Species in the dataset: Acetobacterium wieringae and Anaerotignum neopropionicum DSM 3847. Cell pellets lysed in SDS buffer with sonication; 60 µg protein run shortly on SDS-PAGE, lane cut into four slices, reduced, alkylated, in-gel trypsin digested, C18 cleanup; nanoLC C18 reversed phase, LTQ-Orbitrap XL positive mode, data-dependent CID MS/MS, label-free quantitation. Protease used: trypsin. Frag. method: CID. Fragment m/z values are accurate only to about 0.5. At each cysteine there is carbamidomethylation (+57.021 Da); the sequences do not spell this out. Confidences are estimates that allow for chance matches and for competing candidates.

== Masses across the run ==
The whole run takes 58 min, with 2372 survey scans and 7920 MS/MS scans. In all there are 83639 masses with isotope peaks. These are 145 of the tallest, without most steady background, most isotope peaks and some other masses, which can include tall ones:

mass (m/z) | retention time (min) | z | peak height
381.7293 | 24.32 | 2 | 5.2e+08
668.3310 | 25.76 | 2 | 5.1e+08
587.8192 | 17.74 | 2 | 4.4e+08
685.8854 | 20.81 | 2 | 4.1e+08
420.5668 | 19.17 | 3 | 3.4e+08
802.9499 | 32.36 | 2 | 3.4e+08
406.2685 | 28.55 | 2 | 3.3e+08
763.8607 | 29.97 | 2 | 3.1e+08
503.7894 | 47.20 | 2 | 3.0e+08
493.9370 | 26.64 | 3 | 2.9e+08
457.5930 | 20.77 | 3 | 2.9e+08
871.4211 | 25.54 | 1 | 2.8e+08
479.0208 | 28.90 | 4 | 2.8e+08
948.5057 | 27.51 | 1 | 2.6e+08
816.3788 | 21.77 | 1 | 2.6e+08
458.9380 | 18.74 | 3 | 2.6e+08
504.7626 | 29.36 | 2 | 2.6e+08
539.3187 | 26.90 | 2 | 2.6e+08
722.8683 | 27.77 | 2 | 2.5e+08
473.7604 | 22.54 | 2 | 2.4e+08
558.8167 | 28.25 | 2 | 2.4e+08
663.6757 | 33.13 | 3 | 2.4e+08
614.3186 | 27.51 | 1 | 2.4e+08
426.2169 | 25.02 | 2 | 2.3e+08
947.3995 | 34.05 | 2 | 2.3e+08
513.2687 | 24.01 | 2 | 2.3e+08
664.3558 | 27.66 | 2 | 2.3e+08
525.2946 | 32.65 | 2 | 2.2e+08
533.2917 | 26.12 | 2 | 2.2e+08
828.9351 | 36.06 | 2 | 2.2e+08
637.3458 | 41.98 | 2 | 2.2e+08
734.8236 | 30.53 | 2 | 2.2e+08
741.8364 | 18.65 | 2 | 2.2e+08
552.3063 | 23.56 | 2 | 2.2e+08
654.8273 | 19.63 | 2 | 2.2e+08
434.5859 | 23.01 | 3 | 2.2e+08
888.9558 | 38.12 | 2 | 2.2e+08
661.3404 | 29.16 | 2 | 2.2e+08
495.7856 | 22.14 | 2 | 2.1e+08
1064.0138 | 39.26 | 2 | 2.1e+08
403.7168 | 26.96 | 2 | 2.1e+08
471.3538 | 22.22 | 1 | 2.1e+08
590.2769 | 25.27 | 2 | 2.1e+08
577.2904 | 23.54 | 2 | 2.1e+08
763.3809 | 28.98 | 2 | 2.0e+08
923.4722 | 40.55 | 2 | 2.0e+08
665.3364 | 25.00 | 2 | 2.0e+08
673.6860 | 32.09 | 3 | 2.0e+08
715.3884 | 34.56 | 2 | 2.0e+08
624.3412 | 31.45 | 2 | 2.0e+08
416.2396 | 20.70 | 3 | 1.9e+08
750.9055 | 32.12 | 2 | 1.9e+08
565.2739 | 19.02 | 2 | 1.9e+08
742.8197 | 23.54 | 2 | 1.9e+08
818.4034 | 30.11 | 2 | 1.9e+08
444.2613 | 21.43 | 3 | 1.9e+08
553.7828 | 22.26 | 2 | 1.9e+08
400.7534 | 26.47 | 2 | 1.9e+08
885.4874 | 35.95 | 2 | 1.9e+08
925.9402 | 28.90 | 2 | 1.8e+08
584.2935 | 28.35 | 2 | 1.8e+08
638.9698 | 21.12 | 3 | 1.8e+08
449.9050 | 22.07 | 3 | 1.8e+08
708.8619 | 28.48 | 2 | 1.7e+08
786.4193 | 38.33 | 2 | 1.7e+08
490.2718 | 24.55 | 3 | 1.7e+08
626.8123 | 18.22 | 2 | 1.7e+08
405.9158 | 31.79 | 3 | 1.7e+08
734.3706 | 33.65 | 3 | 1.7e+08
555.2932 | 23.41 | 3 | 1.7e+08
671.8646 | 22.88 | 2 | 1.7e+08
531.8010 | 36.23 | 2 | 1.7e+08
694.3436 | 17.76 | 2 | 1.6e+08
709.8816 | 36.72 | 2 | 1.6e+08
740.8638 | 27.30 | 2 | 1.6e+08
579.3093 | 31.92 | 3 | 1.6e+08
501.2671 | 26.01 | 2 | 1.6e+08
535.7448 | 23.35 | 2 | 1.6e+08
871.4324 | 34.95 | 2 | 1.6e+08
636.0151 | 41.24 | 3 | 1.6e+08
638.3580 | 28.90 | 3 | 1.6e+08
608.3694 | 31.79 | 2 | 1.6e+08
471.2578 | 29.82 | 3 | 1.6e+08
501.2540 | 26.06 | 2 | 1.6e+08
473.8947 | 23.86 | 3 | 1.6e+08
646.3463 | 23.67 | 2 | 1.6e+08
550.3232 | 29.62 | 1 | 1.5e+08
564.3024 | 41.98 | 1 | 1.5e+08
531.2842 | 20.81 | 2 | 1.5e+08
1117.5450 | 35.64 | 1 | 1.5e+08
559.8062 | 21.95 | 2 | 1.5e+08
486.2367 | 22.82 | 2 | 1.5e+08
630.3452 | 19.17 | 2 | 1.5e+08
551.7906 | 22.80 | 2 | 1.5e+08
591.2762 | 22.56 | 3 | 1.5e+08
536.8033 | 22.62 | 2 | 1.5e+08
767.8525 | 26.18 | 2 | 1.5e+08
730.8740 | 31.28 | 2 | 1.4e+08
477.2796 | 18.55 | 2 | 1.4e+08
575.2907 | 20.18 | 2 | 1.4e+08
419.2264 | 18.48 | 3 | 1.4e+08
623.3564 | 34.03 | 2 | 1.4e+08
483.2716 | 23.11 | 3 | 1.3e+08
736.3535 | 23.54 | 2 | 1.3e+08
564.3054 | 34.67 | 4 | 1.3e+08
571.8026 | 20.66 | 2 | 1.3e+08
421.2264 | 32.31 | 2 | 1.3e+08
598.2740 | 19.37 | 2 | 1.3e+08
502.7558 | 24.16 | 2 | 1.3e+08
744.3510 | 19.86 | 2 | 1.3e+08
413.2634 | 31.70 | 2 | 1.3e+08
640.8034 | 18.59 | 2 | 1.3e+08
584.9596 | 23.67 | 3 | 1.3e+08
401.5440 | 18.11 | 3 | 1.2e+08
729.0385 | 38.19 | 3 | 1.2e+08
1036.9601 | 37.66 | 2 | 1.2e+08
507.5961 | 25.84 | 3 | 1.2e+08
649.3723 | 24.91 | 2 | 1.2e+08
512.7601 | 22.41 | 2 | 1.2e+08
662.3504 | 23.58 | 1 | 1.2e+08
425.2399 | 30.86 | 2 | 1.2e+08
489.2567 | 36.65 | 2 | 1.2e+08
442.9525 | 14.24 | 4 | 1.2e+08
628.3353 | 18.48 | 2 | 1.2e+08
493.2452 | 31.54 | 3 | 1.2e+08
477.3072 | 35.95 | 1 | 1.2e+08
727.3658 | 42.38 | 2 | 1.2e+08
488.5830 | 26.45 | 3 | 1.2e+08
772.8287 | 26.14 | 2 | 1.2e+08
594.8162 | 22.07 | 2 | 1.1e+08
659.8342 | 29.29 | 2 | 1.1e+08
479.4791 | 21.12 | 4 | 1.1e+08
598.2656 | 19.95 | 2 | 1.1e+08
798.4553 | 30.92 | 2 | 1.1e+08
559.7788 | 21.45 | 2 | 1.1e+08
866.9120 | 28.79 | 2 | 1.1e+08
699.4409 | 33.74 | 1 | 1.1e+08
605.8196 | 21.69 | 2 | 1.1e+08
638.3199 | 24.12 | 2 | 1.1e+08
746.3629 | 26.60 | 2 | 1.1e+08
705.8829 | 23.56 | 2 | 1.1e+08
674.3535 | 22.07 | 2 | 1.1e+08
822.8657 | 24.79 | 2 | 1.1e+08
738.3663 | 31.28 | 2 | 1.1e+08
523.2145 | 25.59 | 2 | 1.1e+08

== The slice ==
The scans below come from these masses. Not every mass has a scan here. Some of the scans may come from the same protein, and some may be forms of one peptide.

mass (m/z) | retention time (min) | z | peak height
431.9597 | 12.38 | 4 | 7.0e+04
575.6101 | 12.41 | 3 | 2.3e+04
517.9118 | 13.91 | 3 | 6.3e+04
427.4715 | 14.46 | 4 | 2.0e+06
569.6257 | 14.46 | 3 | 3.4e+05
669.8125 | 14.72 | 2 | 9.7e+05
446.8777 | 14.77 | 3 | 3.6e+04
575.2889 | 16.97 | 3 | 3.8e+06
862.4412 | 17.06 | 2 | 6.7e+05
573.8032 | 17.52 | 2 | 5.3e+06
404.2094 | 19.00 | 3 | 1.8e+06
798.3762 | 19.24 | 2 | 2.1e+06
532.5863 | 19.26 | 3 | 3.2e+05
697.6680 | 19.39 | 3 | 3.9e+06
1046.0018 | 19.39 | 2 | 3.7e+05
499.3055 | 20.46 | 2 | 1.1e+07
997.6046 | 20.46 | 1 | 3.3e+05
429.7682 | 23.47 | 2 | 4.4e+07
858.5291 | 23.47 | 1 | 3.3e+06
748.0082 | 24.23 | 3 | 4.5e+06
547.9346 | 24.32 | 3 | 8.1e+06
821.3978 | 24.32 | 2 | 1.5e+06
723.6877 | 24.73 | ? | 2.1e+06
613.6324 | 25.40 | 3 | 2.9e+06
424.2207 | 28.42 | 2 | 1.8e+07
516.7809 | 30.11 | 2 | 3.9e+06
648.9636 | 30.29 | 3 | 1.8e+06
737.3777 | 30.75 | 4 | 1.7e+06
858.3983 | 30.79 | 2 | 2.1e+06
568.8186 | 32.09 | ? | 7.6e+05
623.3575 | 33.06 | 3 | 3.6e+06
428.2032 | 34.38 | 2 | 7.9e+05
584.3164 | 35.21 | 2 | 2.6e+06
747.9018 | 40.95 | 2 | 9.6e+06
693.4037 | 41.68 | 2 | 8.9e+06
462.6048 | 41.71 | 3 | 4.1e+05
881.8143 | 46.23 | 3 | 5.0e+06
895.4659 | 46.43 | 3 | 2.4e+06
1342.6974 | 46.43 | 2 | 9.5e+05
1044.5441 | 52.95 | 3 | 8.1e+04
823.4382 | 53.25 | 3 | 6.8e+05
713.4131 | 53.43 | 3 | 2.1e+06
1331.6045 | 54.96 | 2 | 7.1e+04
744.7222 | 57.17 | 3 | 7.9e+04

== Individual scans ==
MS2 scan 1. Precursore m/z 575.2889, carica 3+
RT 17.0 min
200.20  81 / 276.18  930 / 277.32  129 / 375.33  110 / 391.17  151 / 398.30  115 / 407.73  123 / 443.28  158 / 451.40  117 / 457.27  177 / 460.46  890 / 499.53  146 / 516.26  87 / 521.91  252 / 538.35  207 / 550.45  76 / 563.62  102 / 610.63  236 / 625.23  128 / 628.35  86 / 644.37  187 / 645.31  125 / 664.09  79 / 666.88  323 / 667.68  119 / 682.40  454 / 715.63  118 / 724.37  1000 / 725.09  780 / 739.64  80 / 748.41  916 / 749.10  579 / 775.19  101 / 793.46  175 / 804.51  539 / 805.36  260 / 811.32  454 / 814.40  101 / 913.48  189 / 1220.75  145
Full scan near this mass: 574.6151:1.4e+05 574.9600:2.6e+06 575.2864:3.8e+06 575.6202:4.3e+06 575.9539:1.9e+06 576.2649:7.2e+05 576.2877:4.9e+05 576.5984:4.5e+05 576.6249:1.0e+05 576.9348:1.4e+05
Ion assignments:
682.40,y6
811.32,y7
521.91,b10(2+)
538.35,y4
913.48,b9
457.27,b9(2+)
793.46,y7-H2O
625.23,y5
407.73,b8(2+)
451.40,b5-H2O
398.30,b4
375.33,y3
775.19,b15(2+)
814.40,b8
628.35,y11(2+)
200.20,b2
664.09,y12(2+)
550.45,b11(2+)
Proposed sequence: KAVVACQGVEGSYAER
ID confidence: 99%
Source protein: Bifunctional chorismate mutase/prephenate dehydratase (pheA, A0A136WFM1, Anaerotignum neopropionicum)

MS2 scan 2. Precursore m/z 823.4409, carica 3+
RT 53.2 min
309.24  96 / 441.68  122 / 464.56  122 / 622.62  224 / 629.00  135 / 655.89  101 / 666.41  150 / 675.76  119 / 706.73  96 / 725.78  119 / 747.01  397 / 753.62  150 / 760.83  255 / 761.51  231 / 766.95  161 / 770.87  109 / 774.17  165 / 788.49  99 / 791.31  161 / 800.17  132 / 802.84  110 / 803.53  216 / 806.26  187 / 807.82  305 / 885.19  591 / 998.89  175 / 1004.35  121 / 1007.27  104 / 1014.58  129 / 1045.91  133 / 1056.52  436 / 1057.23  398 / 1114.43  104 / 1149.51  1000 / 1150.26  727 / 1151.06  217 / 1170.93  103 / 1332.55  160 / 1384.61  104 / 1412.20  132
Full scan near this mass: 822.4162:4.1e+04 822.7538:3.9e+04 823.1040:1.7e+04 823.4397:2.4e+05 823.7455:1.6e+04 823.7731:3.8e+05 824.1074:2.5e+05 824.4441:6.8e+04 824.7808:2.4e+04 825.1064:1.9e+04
Ion assignments: none
Proposed sequence: unassigned

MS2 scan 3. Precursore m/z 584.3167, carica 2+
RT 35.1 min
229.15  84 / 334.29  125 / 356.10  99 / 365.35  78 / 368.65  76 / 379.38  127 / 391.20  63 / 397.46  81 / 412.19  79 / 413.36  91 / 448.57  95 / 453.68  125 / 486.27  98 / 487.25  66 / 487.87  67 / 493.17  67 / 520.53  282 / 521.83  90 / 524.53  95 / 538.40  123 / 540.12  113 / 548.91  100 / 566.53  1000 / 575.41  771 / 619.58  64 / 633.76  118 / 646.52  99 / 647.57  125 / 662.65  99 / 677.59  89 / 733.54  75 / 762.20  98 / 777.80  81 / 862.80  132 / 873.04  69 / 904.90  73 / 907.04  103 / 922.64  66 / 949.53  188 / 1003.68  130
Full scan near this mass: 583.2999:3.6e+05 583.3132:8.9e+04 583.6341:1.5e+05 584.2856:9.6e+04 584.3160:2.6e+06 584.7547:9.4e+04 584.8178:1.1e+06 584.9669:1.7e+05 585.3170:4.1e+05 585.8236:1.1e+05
Ion assignments:
949.53,y9
862.80,y8
1003.68,b10-H2O or y10-NH3
662.65,y6
365.35,a4
Proposed sequence: FASSISDLISK
ID confidence: 90%
Source protein: Vitamin B12-dependent ribonucleotide reductase (FXB42_05540, A0A5D0WSB7, Acetobacterium wieringae)

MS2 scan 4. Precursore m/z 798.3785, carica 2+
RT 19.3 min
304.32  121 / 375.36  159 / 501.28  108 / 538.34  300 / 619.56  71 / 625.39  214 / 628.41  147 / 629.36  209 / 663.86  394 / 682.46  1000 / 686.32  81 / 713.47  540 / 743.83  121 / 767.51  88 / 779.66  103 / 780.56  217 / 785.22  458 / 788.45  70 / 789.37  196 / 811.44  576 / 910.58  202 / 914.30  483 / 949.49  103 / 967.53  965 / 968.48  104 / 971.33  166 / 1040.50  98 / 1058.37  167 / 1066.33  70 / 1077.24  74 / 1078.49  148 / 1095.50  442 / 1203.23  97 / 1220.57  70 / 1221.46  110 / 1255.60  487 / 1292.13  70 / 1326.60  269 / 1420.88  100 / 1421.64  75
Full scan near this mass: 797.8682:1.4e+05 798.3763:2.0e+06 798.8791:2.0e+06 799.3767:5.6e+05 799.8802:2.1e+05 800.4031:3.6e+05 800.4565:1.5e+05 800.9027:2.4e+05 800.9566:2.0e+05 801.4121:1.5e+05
Relative to scan 1, the neutral mass is about 128.10 Da lighter. Recurring here: that scan's y3, y4, y5, y6, y7, y11(2+) and y12(2+). Moved by the same mass: that scan's b8 to 686.32 (b7 here), b9 to 785.22 (b8 here).
Ion assignments:
682.46,y6
967.53,y9
811.44,y7
713.47,y13(2+)
1255.60,y11
914.30,b9
785.22,b8
1095.50,y10
663.86,y12(2+)
538.34,y4
1326.60,y12
625.39,y5
629.36,b6
910.58,y8
789.37,p-H2O(2+)
1058.37,b11
971.33,b10
375.36,y3
1078.49,y10-NH3
628.41,y11(2+)
304.32,y2
1221.46,b12
501.28,b5
968.48,y9 13C
949.49,y9-H2O
1040.50,b11-H2O
767.51,b8-H2O
686.32,b7
619.56,y11-H2O(2+)
Proposed sequence: AVVACQGVEGSYAER
ID confidence: 99%
Source protein: Bifunctional chorismate mutase/prephenate dehydratase (pheA, A0A136WFM1, Anaerotignum neopropionicum)

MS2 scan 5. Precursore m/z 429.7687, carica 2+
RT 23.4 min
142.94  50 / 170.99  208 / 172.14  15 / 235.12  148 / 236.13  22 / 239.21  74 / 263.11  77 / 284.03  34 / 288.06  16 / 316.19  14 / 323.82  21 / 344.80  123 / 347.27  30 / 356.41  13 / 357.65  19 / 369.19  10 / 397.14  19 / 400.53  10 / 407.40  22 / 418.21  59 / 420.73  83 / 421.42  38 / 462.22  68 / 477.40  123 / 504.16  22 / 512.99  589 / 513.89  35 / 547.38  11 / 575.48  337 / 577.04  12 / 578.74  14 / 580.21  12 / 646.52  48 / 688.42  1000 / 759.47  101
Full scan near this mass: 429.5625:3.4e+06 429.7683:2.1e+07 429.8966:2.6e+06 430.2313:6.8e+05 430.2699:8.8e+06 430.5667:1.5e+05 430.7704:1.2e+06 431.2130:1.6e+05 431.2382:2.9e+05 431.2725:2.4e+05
Ion assignments:
688.42,y6
575.48,y5
170.99,b2
344.80,y6(2+)
759.47,y7
420.73,p-H2O(2+)
462.22,y4
142.94,a2
284.03,b3
347.27,y3
Proposed sequence: VAIIDTVK
ID confidence: 99%
Source protein: FprA family A-type flavoprotein (fprA, A0A1F2PGH9, Acetobacterium wieringae)

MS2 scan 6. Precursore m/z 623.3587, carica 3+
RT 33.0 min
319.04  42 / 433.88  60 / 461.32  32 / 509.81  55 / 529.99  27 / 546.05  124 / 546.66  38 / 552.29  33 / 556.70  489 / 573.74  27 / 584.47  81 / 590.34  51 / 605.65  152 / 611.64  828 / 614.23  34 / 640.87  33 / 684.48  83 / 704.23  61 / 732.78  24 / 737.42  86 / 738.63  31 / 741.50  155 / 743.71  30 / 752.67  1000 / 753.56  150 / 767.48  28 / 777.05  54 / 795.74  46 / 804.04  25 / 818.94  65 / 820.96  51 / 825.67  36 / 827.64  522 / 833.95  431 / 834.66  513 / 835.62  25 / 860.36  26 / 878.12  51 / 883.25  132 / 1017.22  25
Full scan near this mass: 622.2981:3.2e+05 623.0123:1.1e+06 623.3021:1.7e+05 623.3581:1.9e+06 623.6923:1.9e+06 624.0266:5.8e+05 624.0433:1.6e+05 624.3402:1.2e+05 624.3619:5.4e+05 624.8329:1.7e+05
Ion assignments: none
Proposed sequence: unidentified

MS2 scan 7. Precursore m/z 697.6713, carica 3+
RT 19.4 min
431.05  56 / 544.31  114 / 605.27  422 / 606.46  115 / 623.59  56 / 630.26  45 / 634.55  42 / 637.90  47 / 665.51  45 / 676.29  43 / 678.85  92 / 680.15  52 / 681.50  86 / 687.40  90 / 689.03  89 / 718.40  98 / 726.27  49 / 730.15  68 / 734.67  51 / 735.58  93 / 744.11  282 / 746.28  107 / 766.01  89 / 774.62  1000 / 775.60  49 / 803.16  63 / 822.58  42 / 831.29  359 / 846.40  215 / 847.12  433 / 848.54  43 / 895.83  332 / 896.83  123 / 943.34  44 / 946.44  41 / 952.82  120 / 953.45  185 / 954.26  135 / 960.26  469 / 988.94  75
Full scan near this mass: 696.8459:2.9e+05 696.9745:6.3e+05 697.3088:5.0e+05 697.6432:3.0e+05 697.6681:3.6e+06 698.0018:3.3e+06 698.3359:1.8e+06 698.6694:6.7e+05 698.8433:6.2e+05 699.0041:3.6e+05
Ion assignments:
774.62,y14(2+)
960.26,y17(2+)
605.27,y5
831.29,y15(2+)
895.83,y16(2+)
744.11,b14(2+)
606.46,y5 13C
544.31,b5
746.28,y13(2+)
718.40,y6
687.40,b13(2+)
681.50,y12(2+)
730.15,b7
431.05,b4
637.90,y11(2+)
630.26,b12(2+)
946.44,y8
Proposed sequence: TAEEIGESKAENNLPVM(ox)DK
ID confidence: 99%
Source protein: Bifunctional chorismate mutase/prephenate dehydratase (pheA, A0A136WFM1, Anaerotignum neopropionicum)

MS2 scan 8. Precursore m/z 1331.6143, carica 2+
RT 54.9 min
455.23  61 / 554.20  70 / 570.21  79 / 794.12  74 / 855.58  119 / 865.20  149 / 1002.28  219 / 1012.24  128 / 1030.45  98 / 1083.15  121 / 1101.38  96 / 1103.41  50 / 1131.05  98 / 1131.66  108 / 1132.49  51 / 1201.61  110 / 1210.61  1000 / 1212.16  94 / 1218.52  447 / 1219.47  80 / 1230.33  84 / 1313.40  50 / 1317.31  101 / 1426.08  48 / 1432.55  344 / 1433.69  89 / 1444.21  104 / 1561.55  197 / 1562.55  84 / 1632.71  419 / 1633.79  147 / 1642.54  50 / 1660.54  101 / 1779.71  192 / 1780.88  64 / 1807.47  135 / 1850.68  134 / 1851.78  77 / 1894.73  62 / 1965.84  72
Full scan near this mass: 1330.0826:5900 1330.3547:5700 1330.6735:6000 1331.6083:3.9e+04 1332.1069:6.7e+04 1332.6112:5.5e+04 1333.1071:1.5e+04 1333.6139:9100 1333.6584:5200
Ion assignments:
1210.61,y21(2+)
1218.52,y10
1632.71,y14
1432.55,y12
1002.28,y8
1561.55,y13
1779.71,y15
865.20,b8-H2O
1633.79,y14 13C
1807.47,b16
1850.68,y16
1012.24,b9-H2O
1083.15,b10-H2O
855.58,y7 or a8
1131.66,y9
1660.54,b15
1317.31,y11
1030.45,b9
1101.38,b10
1433.69,y12 13C
1230.33,b11
1562.55,y13 13C
1219.47,y10 13C
1851.78,y16 13C
794.12,b7-H2O
1965.84,y17
1780.88,y15 13C
1894.73,b17
1132.49,y9 13C
1642.54,b15-H2O
Proposed sequence: ELPELDDAFAEDVSEFSTLDEYK
ID confidence: 90%
Source protein: Trigger factor (tig, A0A136WDY1, Anaerotignum neopropionicum)

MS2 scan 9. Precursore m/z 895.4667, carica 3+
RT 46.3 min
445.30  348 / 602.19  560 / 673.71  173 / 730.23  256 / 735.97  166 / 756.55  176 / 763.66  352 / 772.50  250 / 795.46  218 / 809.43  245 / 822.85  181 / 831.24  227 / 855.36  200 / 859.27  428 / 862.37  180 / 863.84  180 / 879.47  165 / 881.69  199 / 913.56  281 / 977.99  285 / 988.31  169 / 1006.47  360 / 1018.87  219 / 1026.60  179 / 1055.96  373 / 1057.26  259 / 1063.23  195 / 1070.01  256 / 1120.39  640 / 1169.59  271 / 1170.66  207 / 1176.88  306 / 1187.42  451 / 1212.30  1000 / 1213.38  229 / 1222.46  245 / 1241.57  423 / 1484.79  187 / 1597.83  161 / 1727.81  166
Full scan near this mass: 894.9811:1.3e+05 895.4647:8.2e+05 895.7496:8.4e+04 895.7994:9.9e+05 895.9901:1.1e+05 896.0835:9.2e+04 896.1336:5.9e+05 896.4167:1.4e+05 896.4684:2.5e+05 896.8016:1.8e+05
Ion assignments:
1212.30,b25(2+)
1120.39,b23(2+)
859.27,y8
1241.57,b13
1055.96,b22(2+)
1006.47,b21(2+)
445.30,y4
1176.88,b24(2+)
977.99,b20(2+)
913.56,b19(2+)
730.23,y7
1070.01,y22(2+)
1484.79,b16
863.84,b18(2+)
756.55,b7
1597.83,b17
Proposed sequence: IGVFEPLTGANAAGGELEVEGVELANK
ID confidence: 90%
Source protein: ABC transporter substrate-binding protein (ACWI_18110, A0A1F2PH00, Acetobacterium wieringae)

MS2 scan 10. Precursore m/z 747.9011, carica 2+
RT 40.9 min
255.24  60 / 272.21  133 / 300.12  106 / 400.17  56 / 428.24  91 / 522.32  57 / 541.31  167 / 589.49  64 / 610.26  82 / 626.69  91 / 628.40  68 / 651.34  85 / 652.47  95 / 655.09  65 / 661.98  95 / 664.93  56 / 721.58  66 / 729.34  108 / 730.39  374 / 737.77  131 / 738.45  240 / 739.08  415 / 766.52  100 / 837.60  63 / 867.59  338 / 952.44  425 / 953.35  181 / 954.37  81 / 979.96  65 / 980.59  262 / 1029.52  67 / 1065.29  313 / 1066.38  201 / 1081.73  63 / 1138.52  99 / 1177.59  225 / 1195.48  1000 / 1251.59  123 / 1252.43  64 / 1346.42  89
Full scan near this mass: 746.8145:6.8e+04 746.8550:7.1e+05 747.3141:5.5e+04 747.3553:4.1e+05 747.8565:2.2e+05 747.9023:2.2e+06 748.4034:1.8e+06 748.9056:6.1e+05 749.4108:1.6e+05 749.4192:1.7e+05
Ion assignments:
1195.48,y12
739.08,p-H2O(2+)
867.59,y8
980.59,y9
1177.59,y12-H2O
541.31,y10(2+)
272.21,a2
729.34,b7
300.12,b2
766.52,y7
1138.52,y11
652.47,y6
610.26,b6-H2O
628.40,b6
1029.52,b10-H2O
655.09,y13(2+)
589.49,y12-H2O(2+)
1081.73,y10
Proposed sequence: WLGGTLTNFGTISK
ID confidence: 99%
Source protein: Small ribosomal subunit protein uS2 (rpsB, A0A1F2PE05, Acetobacterium wieringae)

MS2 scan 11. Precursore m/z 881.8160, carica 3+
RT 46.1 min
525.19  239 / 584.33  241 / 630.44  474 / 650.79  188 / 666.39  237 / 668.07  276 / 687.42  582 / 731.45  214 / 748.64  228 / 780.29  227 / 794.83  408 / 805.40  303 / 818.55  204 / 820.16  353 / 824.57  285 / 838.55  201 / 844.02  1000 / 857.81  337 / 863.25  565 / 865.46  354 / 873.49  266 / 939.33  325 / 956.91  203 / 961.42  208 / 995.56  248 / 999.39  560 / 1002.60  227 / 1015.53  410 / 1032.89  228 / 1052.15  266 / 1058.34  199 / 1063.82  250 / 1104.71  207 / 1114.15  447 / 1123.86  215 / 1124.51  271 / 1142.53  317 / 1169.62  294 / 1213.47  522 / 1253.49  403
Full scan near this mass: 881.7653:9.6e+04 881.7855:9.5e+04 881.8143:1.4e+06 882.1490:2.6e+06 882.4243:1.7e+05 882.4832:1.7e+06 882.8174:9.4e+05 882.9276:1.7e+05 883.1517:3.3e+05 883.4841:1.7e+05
Ion assignments: none
Proposed sequence: none found

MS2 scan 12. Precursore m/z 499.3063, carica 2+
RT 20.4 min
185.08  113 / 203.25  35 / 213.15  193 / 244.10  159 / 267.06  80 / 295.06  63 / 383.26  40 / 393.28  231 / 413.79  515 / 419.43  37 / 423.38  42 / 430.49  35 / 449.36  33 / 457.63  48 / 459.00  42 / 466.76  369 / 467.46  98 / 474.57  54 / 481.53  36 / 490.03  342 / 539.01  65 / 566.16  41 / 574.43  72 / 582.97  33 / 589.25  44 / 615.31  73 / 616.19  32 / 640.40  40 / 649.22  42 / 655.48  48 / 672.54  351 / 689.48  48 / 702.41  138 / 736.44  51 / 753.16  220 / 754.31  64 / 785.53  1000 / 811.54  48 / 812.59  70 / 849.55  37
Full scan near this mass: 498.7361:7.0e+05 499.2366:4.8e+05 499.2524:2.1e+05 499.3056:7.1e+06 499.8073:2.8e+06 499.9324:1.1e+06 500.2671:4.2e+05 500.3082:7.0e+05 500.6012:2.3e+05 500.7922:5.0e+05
Ion assignments:
785.53,y8
672.54,y7
490.03,p-H2O(2+)
393.28,y8(2+)
213.15,b2
185.08,a2
615.31,y6
655.48,y7-NH3
383.26,b4
616.19,y6 13C
Proposed sequence: VIIGGNPVTK
ID confidence: 90%
Source protein: Cobalamin-binding protein (metH_10, A0A1F2PKF8, Acetobacterium wieringae)

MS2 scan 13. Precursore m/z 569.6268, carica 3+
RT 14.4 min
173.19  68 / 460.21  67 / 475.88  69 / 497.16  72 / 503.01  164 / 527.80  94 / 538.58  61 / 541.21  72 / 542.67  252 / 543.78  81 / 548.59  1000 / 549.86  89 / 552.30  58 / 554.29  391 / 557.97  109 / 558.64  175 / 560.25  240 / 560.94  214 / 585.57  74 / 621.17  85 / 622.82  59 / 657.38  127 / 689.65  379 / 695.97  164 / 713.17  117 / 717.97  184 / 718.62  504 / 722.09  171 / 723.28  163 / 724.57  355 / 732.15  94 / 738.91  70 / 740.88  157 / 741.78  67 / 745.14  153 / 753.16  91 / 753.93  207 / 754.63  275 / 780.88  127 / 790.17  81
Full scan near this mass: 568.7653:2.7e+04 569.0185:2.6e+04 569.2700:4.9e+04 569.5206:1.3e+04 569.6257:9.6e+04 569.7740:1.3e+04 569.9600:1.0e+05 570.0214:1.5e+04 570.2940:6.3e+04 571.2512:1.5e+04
Ion assignments:
689.65,y12(2+)
542.67,y10(2+)
753.93,y13(2+)
503.01,y13(3+)
695.97,b12(2+)
780.88,b14(2+)
557.97,b10(2+)
621.17,y11(2+)
173.19,a2
460.21,y12(3+)
Proposed sequence: SLEHRPGSLHEM(ox)IGK
ID confidence: 95%
Source protein: Bifunctional chorismate mutase/prephenate dehydratase (pheA, A0A136WFM1, Anaerotignum neopropionicum)

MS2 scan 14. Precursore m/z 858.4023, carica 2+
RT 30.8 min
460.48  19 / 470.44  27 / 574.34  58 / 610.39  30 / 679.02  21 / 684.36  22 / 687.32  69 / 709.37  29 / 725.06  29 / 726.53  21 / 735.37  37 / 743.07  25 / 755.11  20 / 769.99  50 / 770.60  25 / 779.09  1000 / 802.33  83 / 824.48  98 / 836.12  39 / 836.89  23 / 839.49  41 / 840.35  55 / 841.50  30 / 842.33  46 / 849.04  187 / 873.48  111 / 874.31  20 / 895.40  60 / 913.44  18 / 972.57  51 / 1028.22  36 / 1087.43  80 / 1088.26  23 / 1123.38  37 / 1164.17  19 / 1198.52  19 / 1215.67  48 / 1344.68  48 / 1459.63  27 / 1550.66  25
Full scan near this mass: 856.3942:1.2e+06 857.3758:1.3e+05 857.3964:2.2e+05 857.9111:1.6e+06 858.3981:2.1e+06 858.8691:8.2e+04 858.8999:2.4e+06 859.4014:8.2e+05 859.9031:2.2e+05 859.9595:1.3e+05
Ion assignments:
779.09,y14(2+)
849.04,p-H2O(2+)
873.48,y8
824.48,b8-H2O
802.33,y7
1087.43,y10
687.32,y6
895.40,b9-H2O
574.34,y5
972.57,y9
1215.67,y11
1344.68,y12
842.33,b8
1123.38,b11-H2O
1028.22,b10
610.39,b6-H2O
725.06,b7-H2O
1459.63,y13
1550.66,b15-H2O
743.07,b7
1088.26,y10 13C
874.31,y8 13C
1198.52,y11-NH3
913.44,b9
Proposed sequence: GTPDEQDVADLNELAK picked at isotope +1
ID confidence: 90%
Source protein: FprA family A-type flavoprotein (fprA, A0A1F2PGH9, Acetobacterium wieringae)

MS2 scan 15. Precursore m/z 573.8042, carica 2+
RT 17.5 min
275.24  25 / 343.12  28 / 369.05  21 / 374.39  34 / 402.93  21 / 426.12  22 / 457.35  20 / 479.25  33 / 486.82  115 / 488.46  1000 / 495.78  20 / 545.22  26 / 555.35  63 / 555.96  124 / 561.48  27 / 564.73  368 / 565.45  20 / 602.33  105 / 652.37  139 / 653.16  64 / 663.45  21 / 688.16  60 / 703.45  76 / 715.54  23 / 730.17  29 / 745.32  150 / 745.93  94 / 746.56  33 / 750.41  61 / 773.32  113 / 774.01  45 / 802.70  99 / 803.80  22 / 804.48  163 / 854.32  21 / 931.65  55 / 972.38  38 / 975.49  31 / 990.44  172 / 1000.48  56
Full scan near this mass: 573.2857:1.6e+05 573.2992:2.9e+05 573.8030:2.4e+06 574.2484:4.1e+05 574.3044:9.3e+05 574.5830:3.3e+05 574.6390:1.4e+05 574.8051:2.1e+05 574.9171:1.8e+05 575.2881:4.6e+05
Ion assignments:
564.73,p-H2O(2+)
990.44,y9
804.48,y7
745.32,a8
486.82,y9-H2O(2+)
773.32,b8
602.33,y5
703.45,y6
1000.48,b10
374.39,y3
343.12,b4
545.22,b6
275.24,y2
426.12,b5-H2O
854.32,b9-H2O
402.93,y7(2+)
495.78,y9(2+)
Proposed sequence: GVGETTDIVQK
ID confidence: 99%
Source protein: Histidine--tRNA ligase (hisS, A0A136WDP9, Anaerotignum neopropionicum)

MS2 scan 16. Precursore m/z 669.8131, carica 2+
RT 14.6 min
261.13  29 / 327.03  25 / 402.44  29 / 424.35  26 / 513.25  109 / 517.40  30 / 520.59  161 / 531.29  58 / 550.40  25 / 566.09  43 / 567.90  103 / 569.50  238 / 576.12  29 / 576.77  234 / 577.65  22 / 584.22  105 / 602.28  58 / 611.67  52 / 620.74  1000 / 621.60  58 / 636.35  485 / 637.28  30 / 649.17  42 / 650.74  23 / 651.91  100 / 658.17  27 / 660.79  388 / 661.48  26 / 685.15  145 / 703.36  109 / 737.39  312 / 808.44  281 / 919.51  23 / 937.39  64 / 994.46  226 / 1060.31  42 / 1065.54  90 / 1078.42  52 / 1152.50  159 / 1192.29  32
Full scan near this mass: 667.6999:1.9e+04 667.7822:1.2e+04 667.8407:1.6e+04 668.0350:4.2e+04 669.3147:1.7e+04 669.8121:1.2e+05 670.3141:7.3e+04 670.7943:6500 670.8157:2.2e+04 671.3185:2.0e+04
Ion assignments:
636.35,y5
660.79,p-H2O(2+)
737.39,y6
808.44,y7
576.77,y11(2+)
994.46,y9
1152.50,y11
703.36,b8
513.25,b6-H2O
584.22,b7-H2O
567.90,y11-H2O(2+)
1065.54,y10
937.39,y8
531.29,b6
602.28,b7
1078.42,b11
637.28,y5 13C
261.13,y2
424.35,y3
919.51,y8-H2O
Proposed sequence: SVSAGEATPDYNK
ID confidence: 99%
Source protein: Vitamin B12-dependent ribonucleotide reductase (FXB42_05540, A0A5D0WSB7, Acetobacterium wieringae)

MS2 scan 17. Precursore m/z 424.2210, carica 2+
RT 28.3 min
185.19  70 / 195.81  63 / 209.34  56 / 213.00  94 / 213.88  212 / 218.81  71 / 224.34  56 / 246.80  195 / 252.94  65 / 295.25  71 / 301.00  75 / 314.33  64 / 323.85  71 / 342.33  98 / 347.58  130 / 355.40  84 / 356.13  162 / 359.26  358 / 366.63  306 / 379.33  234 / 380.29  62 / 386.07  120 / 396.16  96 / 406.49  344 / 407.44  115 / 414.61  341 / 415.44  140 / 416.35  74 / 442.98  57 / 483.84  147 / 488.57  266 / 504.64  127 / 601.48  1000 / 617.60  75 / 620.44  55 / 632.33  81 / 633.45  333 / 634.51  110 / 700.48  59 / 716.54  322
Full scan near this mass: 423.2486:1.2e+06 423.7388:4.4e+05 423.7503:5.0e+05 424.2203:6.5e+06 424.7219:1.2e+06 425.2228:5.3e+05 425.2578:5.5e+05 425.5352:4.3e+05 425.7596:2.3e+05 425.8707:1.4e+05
Ion assignments:
601.48,y5
359.26,y3
716.54,y6
488.57,y4
342.33,b3-H2O or y3-NH3
Proposed sequence: MDLEALR
ID confidence: 70%
Other possibilities: other 30%
Source protein: Bifunctional chorismate mutase/prephenate dehydratase (pheA, A0A136WFM1, Anaerotignum neopropionicum), if the peptide is right

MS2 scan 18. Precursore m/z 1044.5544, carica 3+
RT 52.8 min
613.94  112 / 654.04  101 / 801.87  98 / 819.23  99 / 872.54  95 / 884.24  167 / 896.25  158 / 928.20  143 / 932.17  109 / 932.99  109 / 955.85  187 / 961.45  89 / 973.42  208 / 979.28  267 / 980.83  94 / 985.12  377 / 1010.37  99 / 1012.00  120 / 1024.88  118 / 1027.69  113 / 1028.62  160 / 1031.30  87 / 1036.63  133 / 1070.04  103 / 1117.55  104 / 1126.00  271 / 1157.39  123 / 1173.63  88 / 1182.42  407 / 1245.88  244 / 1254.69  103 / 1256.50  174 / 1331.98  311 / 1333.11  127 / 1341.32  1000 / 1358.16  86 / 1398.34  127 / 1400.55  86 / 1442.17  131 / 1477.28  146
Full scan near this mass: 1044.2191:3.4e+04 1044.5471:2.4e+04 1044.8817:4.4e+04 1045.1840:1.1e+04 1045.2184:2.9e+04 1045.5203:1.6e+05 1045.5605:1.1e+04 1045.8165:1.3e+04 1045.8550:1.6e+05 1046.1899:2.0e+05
Ion assignments: none
Proposed sequence: no reliable match

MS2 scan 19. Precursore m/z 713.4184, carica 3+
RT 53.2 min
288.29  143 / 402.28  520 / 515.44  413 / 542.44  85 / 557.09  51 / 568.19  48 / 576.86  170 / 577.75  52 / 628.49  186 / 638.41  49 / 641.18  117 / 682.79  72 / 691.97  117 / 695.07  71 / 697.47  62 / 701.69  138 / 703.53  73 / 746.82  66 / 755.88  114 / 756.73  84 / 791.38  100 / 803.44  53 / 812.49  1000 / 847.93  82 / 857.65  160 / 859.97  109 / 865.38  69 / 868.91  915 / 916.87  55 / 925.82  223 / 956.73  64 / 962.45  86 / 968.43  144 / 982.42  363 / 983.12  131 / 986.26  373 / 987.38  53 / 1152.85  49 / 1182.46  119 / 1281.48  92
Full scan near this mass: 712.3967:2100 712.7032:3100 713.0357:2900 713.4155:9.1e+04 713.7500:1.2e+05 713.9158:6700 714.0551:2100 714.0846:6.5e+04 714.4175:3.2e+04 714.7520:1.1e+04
Ion assignments:
986.26,y8
576.86,b12(2+)
641.18,b13(2+)
987.38,y8 13C
1152.85,b12
Proposed sequence: LGHGKPVGYGSVKIKVEEIK
ID confidence: 35%
Other possibilities: other 65%
Source protein: RAMP superfamily CRISPR-associated protein (LNN31_12670, A0ABY6HDI6, Acetobacterium wieringae), if the peptide is right

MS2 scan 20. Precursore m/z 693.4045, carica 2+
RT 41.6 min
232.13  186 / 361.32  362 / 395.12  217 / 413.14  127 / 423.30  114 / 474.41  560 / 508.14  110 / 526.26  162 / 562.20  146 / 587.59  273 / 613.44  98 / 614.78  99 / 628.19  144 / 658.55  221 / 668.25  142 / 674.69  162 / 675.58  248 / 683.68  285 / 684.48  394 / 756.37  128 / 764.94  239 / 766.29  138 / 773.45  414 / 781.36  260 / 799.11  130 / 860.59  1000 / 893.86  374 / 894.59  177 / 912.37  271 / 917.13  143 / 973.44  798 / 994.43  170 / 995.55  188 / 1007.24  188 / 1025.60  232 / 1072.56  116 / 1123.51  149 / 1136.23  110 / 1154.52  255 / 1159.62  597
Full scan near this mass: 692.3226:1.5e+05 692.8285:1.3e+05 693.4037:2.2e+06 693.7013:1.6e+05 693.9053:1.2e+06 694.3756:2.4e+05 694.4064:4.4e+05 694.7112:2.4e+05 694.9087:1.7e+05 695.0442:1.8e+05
Ion assignments:
860.59,y8
973.44,y9
1159.62,y11
474.41,y4
773.45,y7
684.48,p-H2O(2+)
361.32,y3
587.59,y5
912.37,b9
781.36,b8-H2O
1154.52,b11
1025.60,b10
658.55,y6
395.12,b4-H2O
232.13,y2
894.59,b9-H2O
526.26,b5
756.37,y7-NH3
413.14,b4
1072.56,y10
613.44,b6
Proposed sequence: ILSVISDAIIEGR
ID confidence: 99%
Source protein: Small ribosomal subunit protein uS2 (rpsB, A0A1F2PE05, Acetobacterium wieringae)

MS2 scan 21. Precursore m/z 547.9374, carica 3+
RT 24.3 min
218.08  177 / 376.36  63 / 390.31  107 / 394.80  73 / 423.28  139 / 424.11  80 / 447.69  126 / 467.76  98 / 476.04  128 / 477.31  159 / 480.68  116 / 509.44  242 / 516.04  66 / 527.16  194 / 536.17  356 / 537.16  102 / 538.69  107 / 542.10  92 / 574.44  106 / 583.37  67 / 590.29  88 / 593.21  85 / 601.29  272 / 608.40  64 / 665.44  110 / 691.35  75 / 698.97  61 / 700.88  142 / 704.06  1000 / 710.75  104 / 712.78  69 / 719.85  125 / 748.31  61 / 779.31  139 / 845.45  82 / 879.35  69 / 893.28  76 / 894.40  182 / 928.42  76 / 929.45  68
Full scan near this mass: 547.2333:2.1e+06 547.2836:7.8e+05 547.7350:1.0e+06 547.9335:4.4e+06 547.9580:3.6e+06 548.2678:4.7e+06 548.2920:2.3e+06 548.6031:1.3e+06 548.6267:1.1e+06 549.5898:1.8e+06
Ion assignments:
527.16,b10(2+)
477.31,y4
423.28,y8-H2O(2+)
779.31,b7
476.04,b9(2+) or b4-H2O
719.85,b13(2+)
390.31,b7(2+)
710.75,b13-H2O(2+)
542.10,p-H2O(3+)
590.29,y5
593.21,b5
691.35,y6
394.80,y7-H2O(2+)
583.37,b11(2+)
748.31,b14(2+)
698.97,y13-H2O(2+)
Proposed sequence: NLHEVGEGDTLCLGK
ID confidence: 98%
Source protein: FprA family A-type flavoprotein (fprA, A0A1F2PGH9, Acetobacterium wieringae)

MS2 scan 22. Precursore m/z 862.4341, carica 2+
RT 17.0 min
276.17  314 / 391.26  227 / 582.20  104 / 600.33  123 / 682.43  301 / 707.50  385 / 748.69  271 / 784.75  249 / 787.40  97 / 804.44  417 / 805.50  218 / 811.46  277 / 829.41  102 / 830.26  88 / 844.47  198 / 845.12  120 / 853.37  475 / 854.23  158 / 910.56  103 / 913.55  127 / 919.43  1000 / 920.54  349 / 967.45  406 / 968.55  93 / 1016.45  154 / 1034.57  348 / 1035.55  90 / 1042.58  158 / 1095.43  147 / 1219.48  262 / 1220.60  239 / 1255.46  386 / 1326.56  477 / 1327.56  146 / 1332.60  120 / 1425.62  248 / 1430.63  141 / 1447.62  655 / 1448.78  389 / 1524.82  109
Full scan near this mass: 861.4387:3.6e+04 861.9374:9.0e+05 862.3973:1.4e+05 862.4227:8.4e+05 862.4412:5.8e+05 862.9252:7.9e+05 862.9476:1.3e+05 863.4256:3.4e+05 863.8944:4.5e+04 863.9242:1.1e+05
The same neutral mass as scan 1, in a different charge state and at about the same time. Shared peaks include that scan's b9, y6 and y7.
Ion assignments:
1326.56,y12
853.37,p-H2O(2+)
967.45,y9
1255.46,y11
682.43,y6
811.46,y7
1425.62,y13
1042.58,b10
1095.43,y10
1327.56,y12 13C
913.55,b9
1332.60,b13-NH3
1524.82,y14
910.56,y8
968.55,y9 13C
Proposed sequence: KAVVACQGVEGSYAER
ID confidence: 90%
Source protein: Bifunctional chorismate mutase/prephenate dehydratase (pheA, A0A136WFM1, Anaerotignum neopropionicum)

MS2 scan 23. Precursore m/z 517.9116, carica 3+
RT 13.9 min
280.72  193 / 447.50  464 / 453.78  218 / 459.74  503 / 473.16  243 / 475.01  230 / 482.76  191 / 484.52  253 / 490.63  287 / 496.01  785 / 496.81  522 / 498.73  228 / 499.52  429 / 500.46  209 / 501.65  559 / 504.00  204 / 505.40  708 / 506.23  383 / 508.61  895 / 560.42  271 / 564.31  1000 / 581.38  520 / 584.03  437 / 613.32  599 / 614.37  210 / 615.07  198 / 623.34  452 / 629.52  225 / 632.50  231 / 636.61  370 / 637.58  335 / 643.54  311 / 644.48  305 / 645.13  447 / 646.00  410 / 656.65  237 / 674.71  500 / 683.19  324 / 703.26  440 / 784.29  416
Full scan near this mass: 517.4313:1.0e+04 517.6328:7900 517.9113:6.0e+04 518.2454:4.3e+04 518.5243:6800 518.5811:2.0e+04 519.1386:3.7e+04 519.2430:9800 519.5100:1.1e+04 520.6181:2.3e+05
Ion assignments:
703.26,b12(2+)
683.19,y11(2+)
453.78,b8(2+)
Proposed sequence: ADKTEVDM(ox)EEIQK
ID confidence: 35%
Other possibilities: other 65%
Source protein: ATP-dependent zinc metalloprotease FtsH (ftsH, A0A136WC31, Anaerotignum neopropionicum), if the peptide is right

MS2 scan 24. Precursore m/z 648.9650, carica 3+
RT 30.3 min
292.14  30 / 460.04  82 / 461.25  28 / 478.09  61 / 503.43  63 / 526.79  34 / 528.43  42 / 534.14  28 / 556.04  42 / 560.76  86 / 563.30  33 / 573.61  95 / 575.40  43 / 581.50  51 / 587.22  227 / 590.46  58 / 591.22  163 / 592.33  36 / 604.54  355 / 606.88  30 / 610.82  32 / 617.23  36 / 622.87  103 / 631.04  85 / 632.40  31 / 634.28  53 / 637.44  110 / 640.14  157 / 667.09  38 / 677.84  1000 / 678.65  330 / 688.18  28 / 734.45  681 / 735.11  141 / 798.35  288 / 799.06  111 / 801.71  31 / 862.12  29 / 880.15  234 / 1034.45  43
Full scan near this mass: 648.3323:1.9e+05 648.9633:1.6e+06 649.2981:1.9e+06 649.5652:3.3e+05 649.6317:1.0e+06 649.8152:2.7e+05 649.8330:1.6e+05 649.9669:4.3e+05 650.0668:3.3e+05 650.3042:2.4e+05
Ion assignments:
677.84,y12(2+)
734.45,y13(2+)
604.54,y11(2+)
798.35,y14(2+)
880.15,y15(2+)
587.22,y15(3+)
591.22,b5
560.76,y10(2+)
460.04,b4-H2O
503.43,y9(2+)
478.09,b4
592.33,b5 13C
563.30,a5
Proposed sequence: ADYQIFSDGACDIGKER
ID confidence: 90%
Source protein: DegV domain-containing protein (CLNEO_12480, A0A136WFP2, Anaerotignum neopropionicum)

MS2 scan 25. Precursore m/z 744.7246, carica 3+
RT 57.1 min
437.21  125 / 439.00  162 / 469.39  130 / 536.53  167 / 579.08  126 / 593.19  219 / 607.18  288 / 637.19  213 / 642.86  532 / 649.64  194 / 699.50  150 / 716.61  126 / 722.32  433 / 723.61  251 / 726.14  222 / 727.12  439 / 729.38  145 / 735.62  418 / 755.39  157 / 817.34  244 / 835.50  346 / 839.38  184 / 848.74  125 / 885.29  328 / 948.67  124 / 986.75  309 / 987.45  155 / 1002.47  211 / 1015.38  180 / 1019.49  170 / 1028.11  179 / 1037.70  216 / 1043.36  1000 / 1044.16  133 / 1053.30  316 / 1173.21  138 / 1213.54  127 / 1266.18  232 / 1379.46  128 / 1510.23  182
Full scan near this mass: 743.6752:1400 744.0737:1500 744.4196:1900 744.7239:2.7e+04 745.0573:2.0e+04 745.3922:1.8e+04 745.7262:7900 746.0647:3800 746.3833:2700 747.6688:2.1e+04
Ion assignments:
1043.36,b21(2+)
642.86,b14(2+)
722.32,y6
835.50,y7
885.29,b9 or b18(2+)
986.75,b20(2+)
607.18,b13(2+)
817.34,y7-H2O
593.19,y5
1037.70,y20(2+)
1002.47,y9-NH3 or y19(2+)
1019.49,y9
536.53,b11(2+)
699.50,b15(2+)
1213.54,b13
948.67,y8
Proposed sequence: SAAQDAEVISVAAALLEEM(ox)GIK
ID confidence: 90%
Source protein: Histidine--tRNA ligase (hisS, A0A136WDP9, Anaerotignum neopropionicum)

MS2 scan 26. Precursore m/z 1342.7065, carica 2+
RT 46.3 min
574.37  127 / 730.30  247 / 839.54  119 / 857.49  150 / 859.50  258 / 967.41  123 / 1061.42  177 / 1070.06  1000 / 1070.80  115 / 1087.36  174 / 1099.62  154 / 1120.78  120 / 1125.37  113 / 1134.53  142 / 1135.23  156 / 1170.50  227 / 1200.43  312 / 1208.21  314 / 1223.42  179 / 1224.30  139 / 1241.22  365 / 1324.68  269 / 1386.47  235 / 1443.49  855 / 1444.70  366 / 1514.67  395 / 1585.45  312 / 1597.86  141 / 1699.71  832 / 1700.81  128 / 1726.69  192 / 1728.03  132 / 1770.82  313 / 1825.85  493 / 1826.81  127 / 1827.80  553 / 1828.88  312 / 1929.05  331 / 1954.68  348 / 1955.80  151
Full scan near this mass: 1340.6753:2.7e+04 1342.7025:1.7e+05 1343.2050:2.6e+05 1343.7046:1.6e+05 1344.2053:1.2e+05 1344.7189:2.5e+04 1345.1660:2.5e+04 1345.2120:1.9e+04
The same neutral mass as scan 9, at another charge and at about the same time. Shared peaks include that scan's b17, y7, y8 and y22(2+).
Ion assignments:
1070.06,y22(2+)
1443.49,y14
1699.71,y17
1827.80,y19
1825.85,b19
1514.67,y15
1954.68,b20
1929.05,y20
1208.21,y24(2+)
1770.82,y18
1828.88,y19 13C
1200.43,y11
1585.45,y16
859.50,y8
730.30,y7
1386.47,y13
1170.50,b12
1726.69,b18
1223.42,b13-H2O
1087.36,y10
1099.62,b11
1955.80,b20 13C
857.49,b8
1134.53,y23(2+)
1597.86,b17
1224.30,b13-H2O 13C
1700.81,y17 13C
574.37,y5
1826.81,b19 13C
967.41,b10-H2O
839.54,b8-H2O
Proposed sequence: IGVFEPLTGANAAGGELEVEGVELANK
ID confidence: 90%
Source protein: ABC transporter substrate-binding protein (ACWI_18110, A0A1F2PH00, Acetobacterium wieringae)

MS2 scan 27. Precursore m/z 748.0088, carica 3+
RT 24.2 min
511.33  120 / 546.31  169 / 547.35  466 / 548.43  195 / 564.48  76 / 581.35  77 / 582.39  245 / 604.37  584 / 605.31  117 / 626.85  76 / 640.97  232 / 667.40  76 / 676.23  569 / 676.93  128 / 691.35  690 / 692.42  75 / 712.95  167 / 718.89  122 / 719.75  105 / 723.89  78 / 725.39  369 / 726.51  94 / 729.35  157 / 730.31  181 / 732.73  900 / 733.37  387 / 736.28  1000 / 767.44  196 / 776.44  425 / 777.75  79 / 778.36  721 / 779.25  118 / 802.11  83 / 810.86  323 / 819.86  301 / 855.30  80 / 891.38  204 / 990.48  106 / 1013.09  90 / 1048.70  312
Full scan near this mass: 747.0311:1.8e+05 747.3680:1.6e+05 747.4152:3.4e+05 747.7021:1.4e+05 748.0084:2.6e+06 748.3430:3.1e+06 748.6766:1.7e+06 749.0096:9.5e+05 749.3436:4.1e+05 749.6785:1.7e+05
Ion assignments:
732.73,b13(2+)
778.36,y7
691.35,y6
604.37,y5
676.23,b12(2+)
776.44,b14(2+)
810.86,y15(2+) or b15-H2O(2+)
1048.70,b19(2+)
819.86,b15(2+)
640.97,b11(2+)
891.38,y8
767.44,b14-H2O(2+)
779.25,y7 13C
990.48,y18(2+)
1013.09,b18(2+)
723.89,b13-H2O(2+)
667.40,b12-H2O(2+)
692.42,y6 13C
Proposed sequence: YVAECDRSDIAALSSPECAK
ID confidence: 99%
Source protein: Bifunctional chorismate mutase/prephenate dehydratase (pheA, A0A136WFM1, Anaerotignum neopropionicum)

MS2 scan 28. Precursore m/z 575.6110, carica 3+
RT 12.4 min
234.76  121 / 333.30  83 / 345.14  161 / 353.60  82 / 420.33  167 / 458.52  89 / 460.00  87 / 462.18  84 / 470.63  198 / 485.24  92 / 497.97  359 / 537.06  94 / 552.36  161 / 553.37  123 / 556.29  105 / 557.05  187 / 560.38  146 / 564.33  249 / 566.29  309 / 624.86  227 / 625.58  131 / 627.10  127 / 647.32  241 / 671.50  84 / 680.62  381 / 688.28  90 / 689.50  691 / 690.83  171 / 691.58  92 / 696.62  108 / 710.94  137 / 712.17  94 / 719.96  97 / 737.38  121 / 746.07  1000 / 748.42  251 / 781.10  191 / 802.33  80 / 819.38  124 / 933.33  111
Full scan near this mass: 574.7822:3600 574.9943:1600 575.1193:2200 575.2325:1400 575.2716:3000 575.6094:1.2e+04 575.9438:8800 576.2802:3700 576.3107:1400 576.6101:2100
Ion assignments:
746.07,y13(2+)
689.50,y12(2+)
497.97,y13(3+)
624.86,y11(2+)
470.63,b8(2+)
781.10,b14-H2O(2+)
690.83,b12(2+)
345.14,y3
627.10,b11(2+)
556.29,y10(2+)
462.18,y8(2+)
671.50,b6
802.33,b7
Proposed sequence: AYIEHGMHNQAQPTK
ID confidence: 99%
Source protein: Histidine--tRNA ligase (hisS, A0A136WDP9, Anaerotignum neopropionicum)

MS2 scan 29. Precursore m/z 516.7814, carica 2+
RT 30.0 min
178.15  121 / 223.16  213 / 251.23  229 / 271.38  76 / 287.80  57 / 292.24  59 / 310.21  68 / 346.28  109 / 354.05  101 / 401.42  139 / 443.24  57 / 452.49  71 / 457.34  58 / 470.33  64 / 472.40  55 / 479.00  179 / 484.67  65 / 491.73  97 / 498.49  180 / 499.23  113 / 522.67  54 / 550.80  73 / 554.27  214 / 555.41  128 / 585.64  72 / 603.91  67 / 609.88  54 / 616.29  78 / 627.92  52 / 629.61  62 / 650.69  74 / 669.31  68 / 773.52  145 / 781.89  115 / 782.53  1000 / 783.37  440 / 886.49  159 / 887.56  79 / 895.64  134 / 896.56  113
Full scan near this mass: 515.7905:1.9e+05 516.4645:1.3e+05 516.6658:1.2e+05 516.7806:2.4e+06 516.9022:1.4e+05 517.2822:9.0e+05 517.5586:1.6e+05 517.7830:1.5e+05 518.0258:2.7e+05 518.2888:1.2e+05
Ion assignments:
782.53,y6
783.37,y6 13C
251.23,b2
554.27,y4
223.16,a2
886.49,b7
773.52,b6
895.64,y7
346.28,b3-H2O
887.56,b7 13C
669.31,y5
Proposed sequence: HILDMYIK
ID confidence: 99%
Source protein: FprA family A-type flavoprotein (fprA, A0A1F2PGH9, Acetobacterium wieringae)

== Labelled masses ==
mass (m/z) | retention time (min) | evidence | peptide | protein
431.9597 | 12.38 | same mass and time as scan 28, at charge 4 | AYIEHGMHNQAQPTK | hisS
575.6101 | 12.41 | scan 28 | AYIEHGMHNQAQPTK | hisS
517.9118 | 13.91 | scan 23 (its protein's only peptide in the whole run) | ADKTEVDM(ox)EEIQK (only a guess) | ftsH, if the peptide is right (rests on one peptide)
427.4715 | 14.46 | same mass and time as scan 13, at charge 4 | SLEHRPGSLHEM(ox)IGK | pheA
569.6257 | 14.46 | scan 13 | SLEHRPGSLHEM(ox)IGK | pheA
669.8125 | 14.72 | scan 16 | SVSAGEATPDYNK | Vitamin B12-dependent ribonucleotide reductase (A0A5D0WSB7)
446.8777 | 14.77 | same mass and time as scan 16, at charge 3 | SVSAGEATPDYNK | Vitamin B12-dependent ribonucleotide reductase (A0A5D0WSB7)
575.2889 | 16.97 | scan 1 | KAVVACQGVEGSYAER | pheA
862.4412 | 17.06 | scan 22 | KAVVACQGVEGSYAER | pheA
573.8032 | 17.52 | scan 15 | GVGETTDIVQK | hisS
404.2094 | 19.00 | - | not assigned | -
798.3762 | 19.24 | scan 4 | AVVACQGVEGSYAER | pheA
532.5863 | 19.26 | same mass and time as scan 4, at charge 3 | AVVACQGVEGSYAER | pheA
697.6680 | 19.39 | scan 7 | TAEEIGESKAENNLPVM(ox)DK | pheA
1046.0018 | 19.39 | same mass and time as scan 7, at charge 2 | TAEEIGESKAENNLPVM(ox)DK | pheA
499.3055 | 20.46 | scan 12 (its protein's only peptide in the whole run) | VIIGGNPVTK | Cobalamin-binding protein (A0A1F2PKF8) (rests on one peptide)
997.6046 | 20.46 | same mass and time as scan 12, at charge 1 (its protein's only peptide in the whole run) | VIIGGNPVTK | Cobalamin-binding protein (A0A1F2PKF8) (rests on one peptide)
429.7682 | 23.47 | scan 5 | VAIIDTVK | fprA
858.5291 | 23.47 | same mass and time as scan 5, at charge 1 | VAIIDTVK | fprA
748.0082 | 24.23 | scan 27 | YVAECDRSDIAALSSPECAK | pheA
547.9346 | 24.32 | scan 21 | NLHEVGEGDTLCLGK | fprA
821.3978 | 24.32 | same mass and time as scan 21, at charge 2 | NLHEVGEGDTLCLGK | fprA
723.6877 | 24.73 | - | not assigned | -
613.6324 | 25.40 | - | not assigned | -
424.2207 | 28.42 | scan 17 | MDLEALR (uncertain) | pheA, if the peptide is right
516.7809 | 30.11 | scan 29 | HILDMYIK | fprA
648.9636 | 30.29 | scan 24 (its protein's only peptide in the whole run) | ADYQIFSDGACDIGKER | DegV domain-containing protein (A0A136WFP2) (rests on one peptide)
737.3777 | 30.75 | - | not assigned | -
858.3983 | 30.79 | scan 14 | GTPDEQDVADLNELAK picked at isotope +1 | fprA
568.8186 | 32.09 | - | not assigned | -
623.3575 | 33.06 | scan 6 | not assigned | -
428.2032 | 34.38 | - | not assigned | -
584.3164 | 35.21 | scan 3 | FASSISDLISK | Vitamin B12-dependent ribonucleotide reductase (A0A5D0WSB7)
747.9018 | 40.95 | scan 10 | WLGGTLTNFGTISK | rpsB
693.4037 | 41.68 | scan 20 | ILSVISDAIIEGR | rpsB
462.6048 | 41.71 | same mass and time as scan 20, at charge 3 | ILSVISDAIIEGR | rpsB
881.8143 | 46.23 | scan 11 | not assigned | -
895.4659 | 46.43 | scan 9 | IGVFEPLTGANAAGGELEVEGVELANK | ABC transporter substrate-binding protein (A0A1F2PH00)
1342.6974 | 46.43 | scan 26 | IGVFEPLTGANAAGGELEVEGVELANK | ABC transporter substrate-binding protein (A0A1F2PH00)
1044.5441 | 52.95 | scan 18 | not assigned | -
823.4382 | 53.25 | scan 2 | not assigned | -
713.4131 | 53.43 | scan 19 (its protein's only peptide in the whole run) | LGHGKPVGYGSVKIKVEEIK (only a guess) | RAMP superfamily CRISPR-associated protein (A0ABY6HDI6), if the peptide is right (rests on one peptide)
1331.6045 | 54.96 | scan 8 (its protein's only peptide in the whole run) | ELPELDDAFAEDVSEFSTLDEYK | tig (rests on one peptide)
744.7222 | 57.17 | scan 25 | SAAQDAEVISVAAALLEEM(ox)GIK | hisS

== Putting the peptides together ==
- Scans 1, 4, 7, 13, 22 and 27: 5 peptides of Bifunctional chorismate mutase/prephenate dehydratase (pheA, A0A136WFM1, Anaerotignum neopropionicum). These scans cover residues 27-45, 110-125, 243-262 and 304-318 of its 379 residues. Scan 17 may belong here too.
- Scans 3 and 16: 2 peptides of Vitamin B12-dependent ribonucleotide reductase (FXB42_05540, A0A5D0WSB7, Acetobacterium wieringae). These scans cover residues 909-919 and 949-961 of its 1000 residues.
- Scans 5, 14, 21 and 29: 4 peptides of FprA family A-type flavoprotein (fprA, A0A1F2PGH9, Acetobacterium wieringae). These scans cover residues 46-53, 120-134, 235-242 and 373-388 of its 396 residues.
- Scans 10 and 20: 2 peptides of Small ribosomal subunit protein uS2 (rpsB, A0A1F2PE05, Acetobacterium wieringae). These scans cover residues 96-109 and 213-225 of its 262 residues.
- Scans 15, 25 and 28: 3 peptides of Histidine--tRNA ligase (hisS, A0A136WDP9, Anaerotignum neopropionicum). These scans cover residues 52-62, 88-102 and 135-156 of its 415 residues.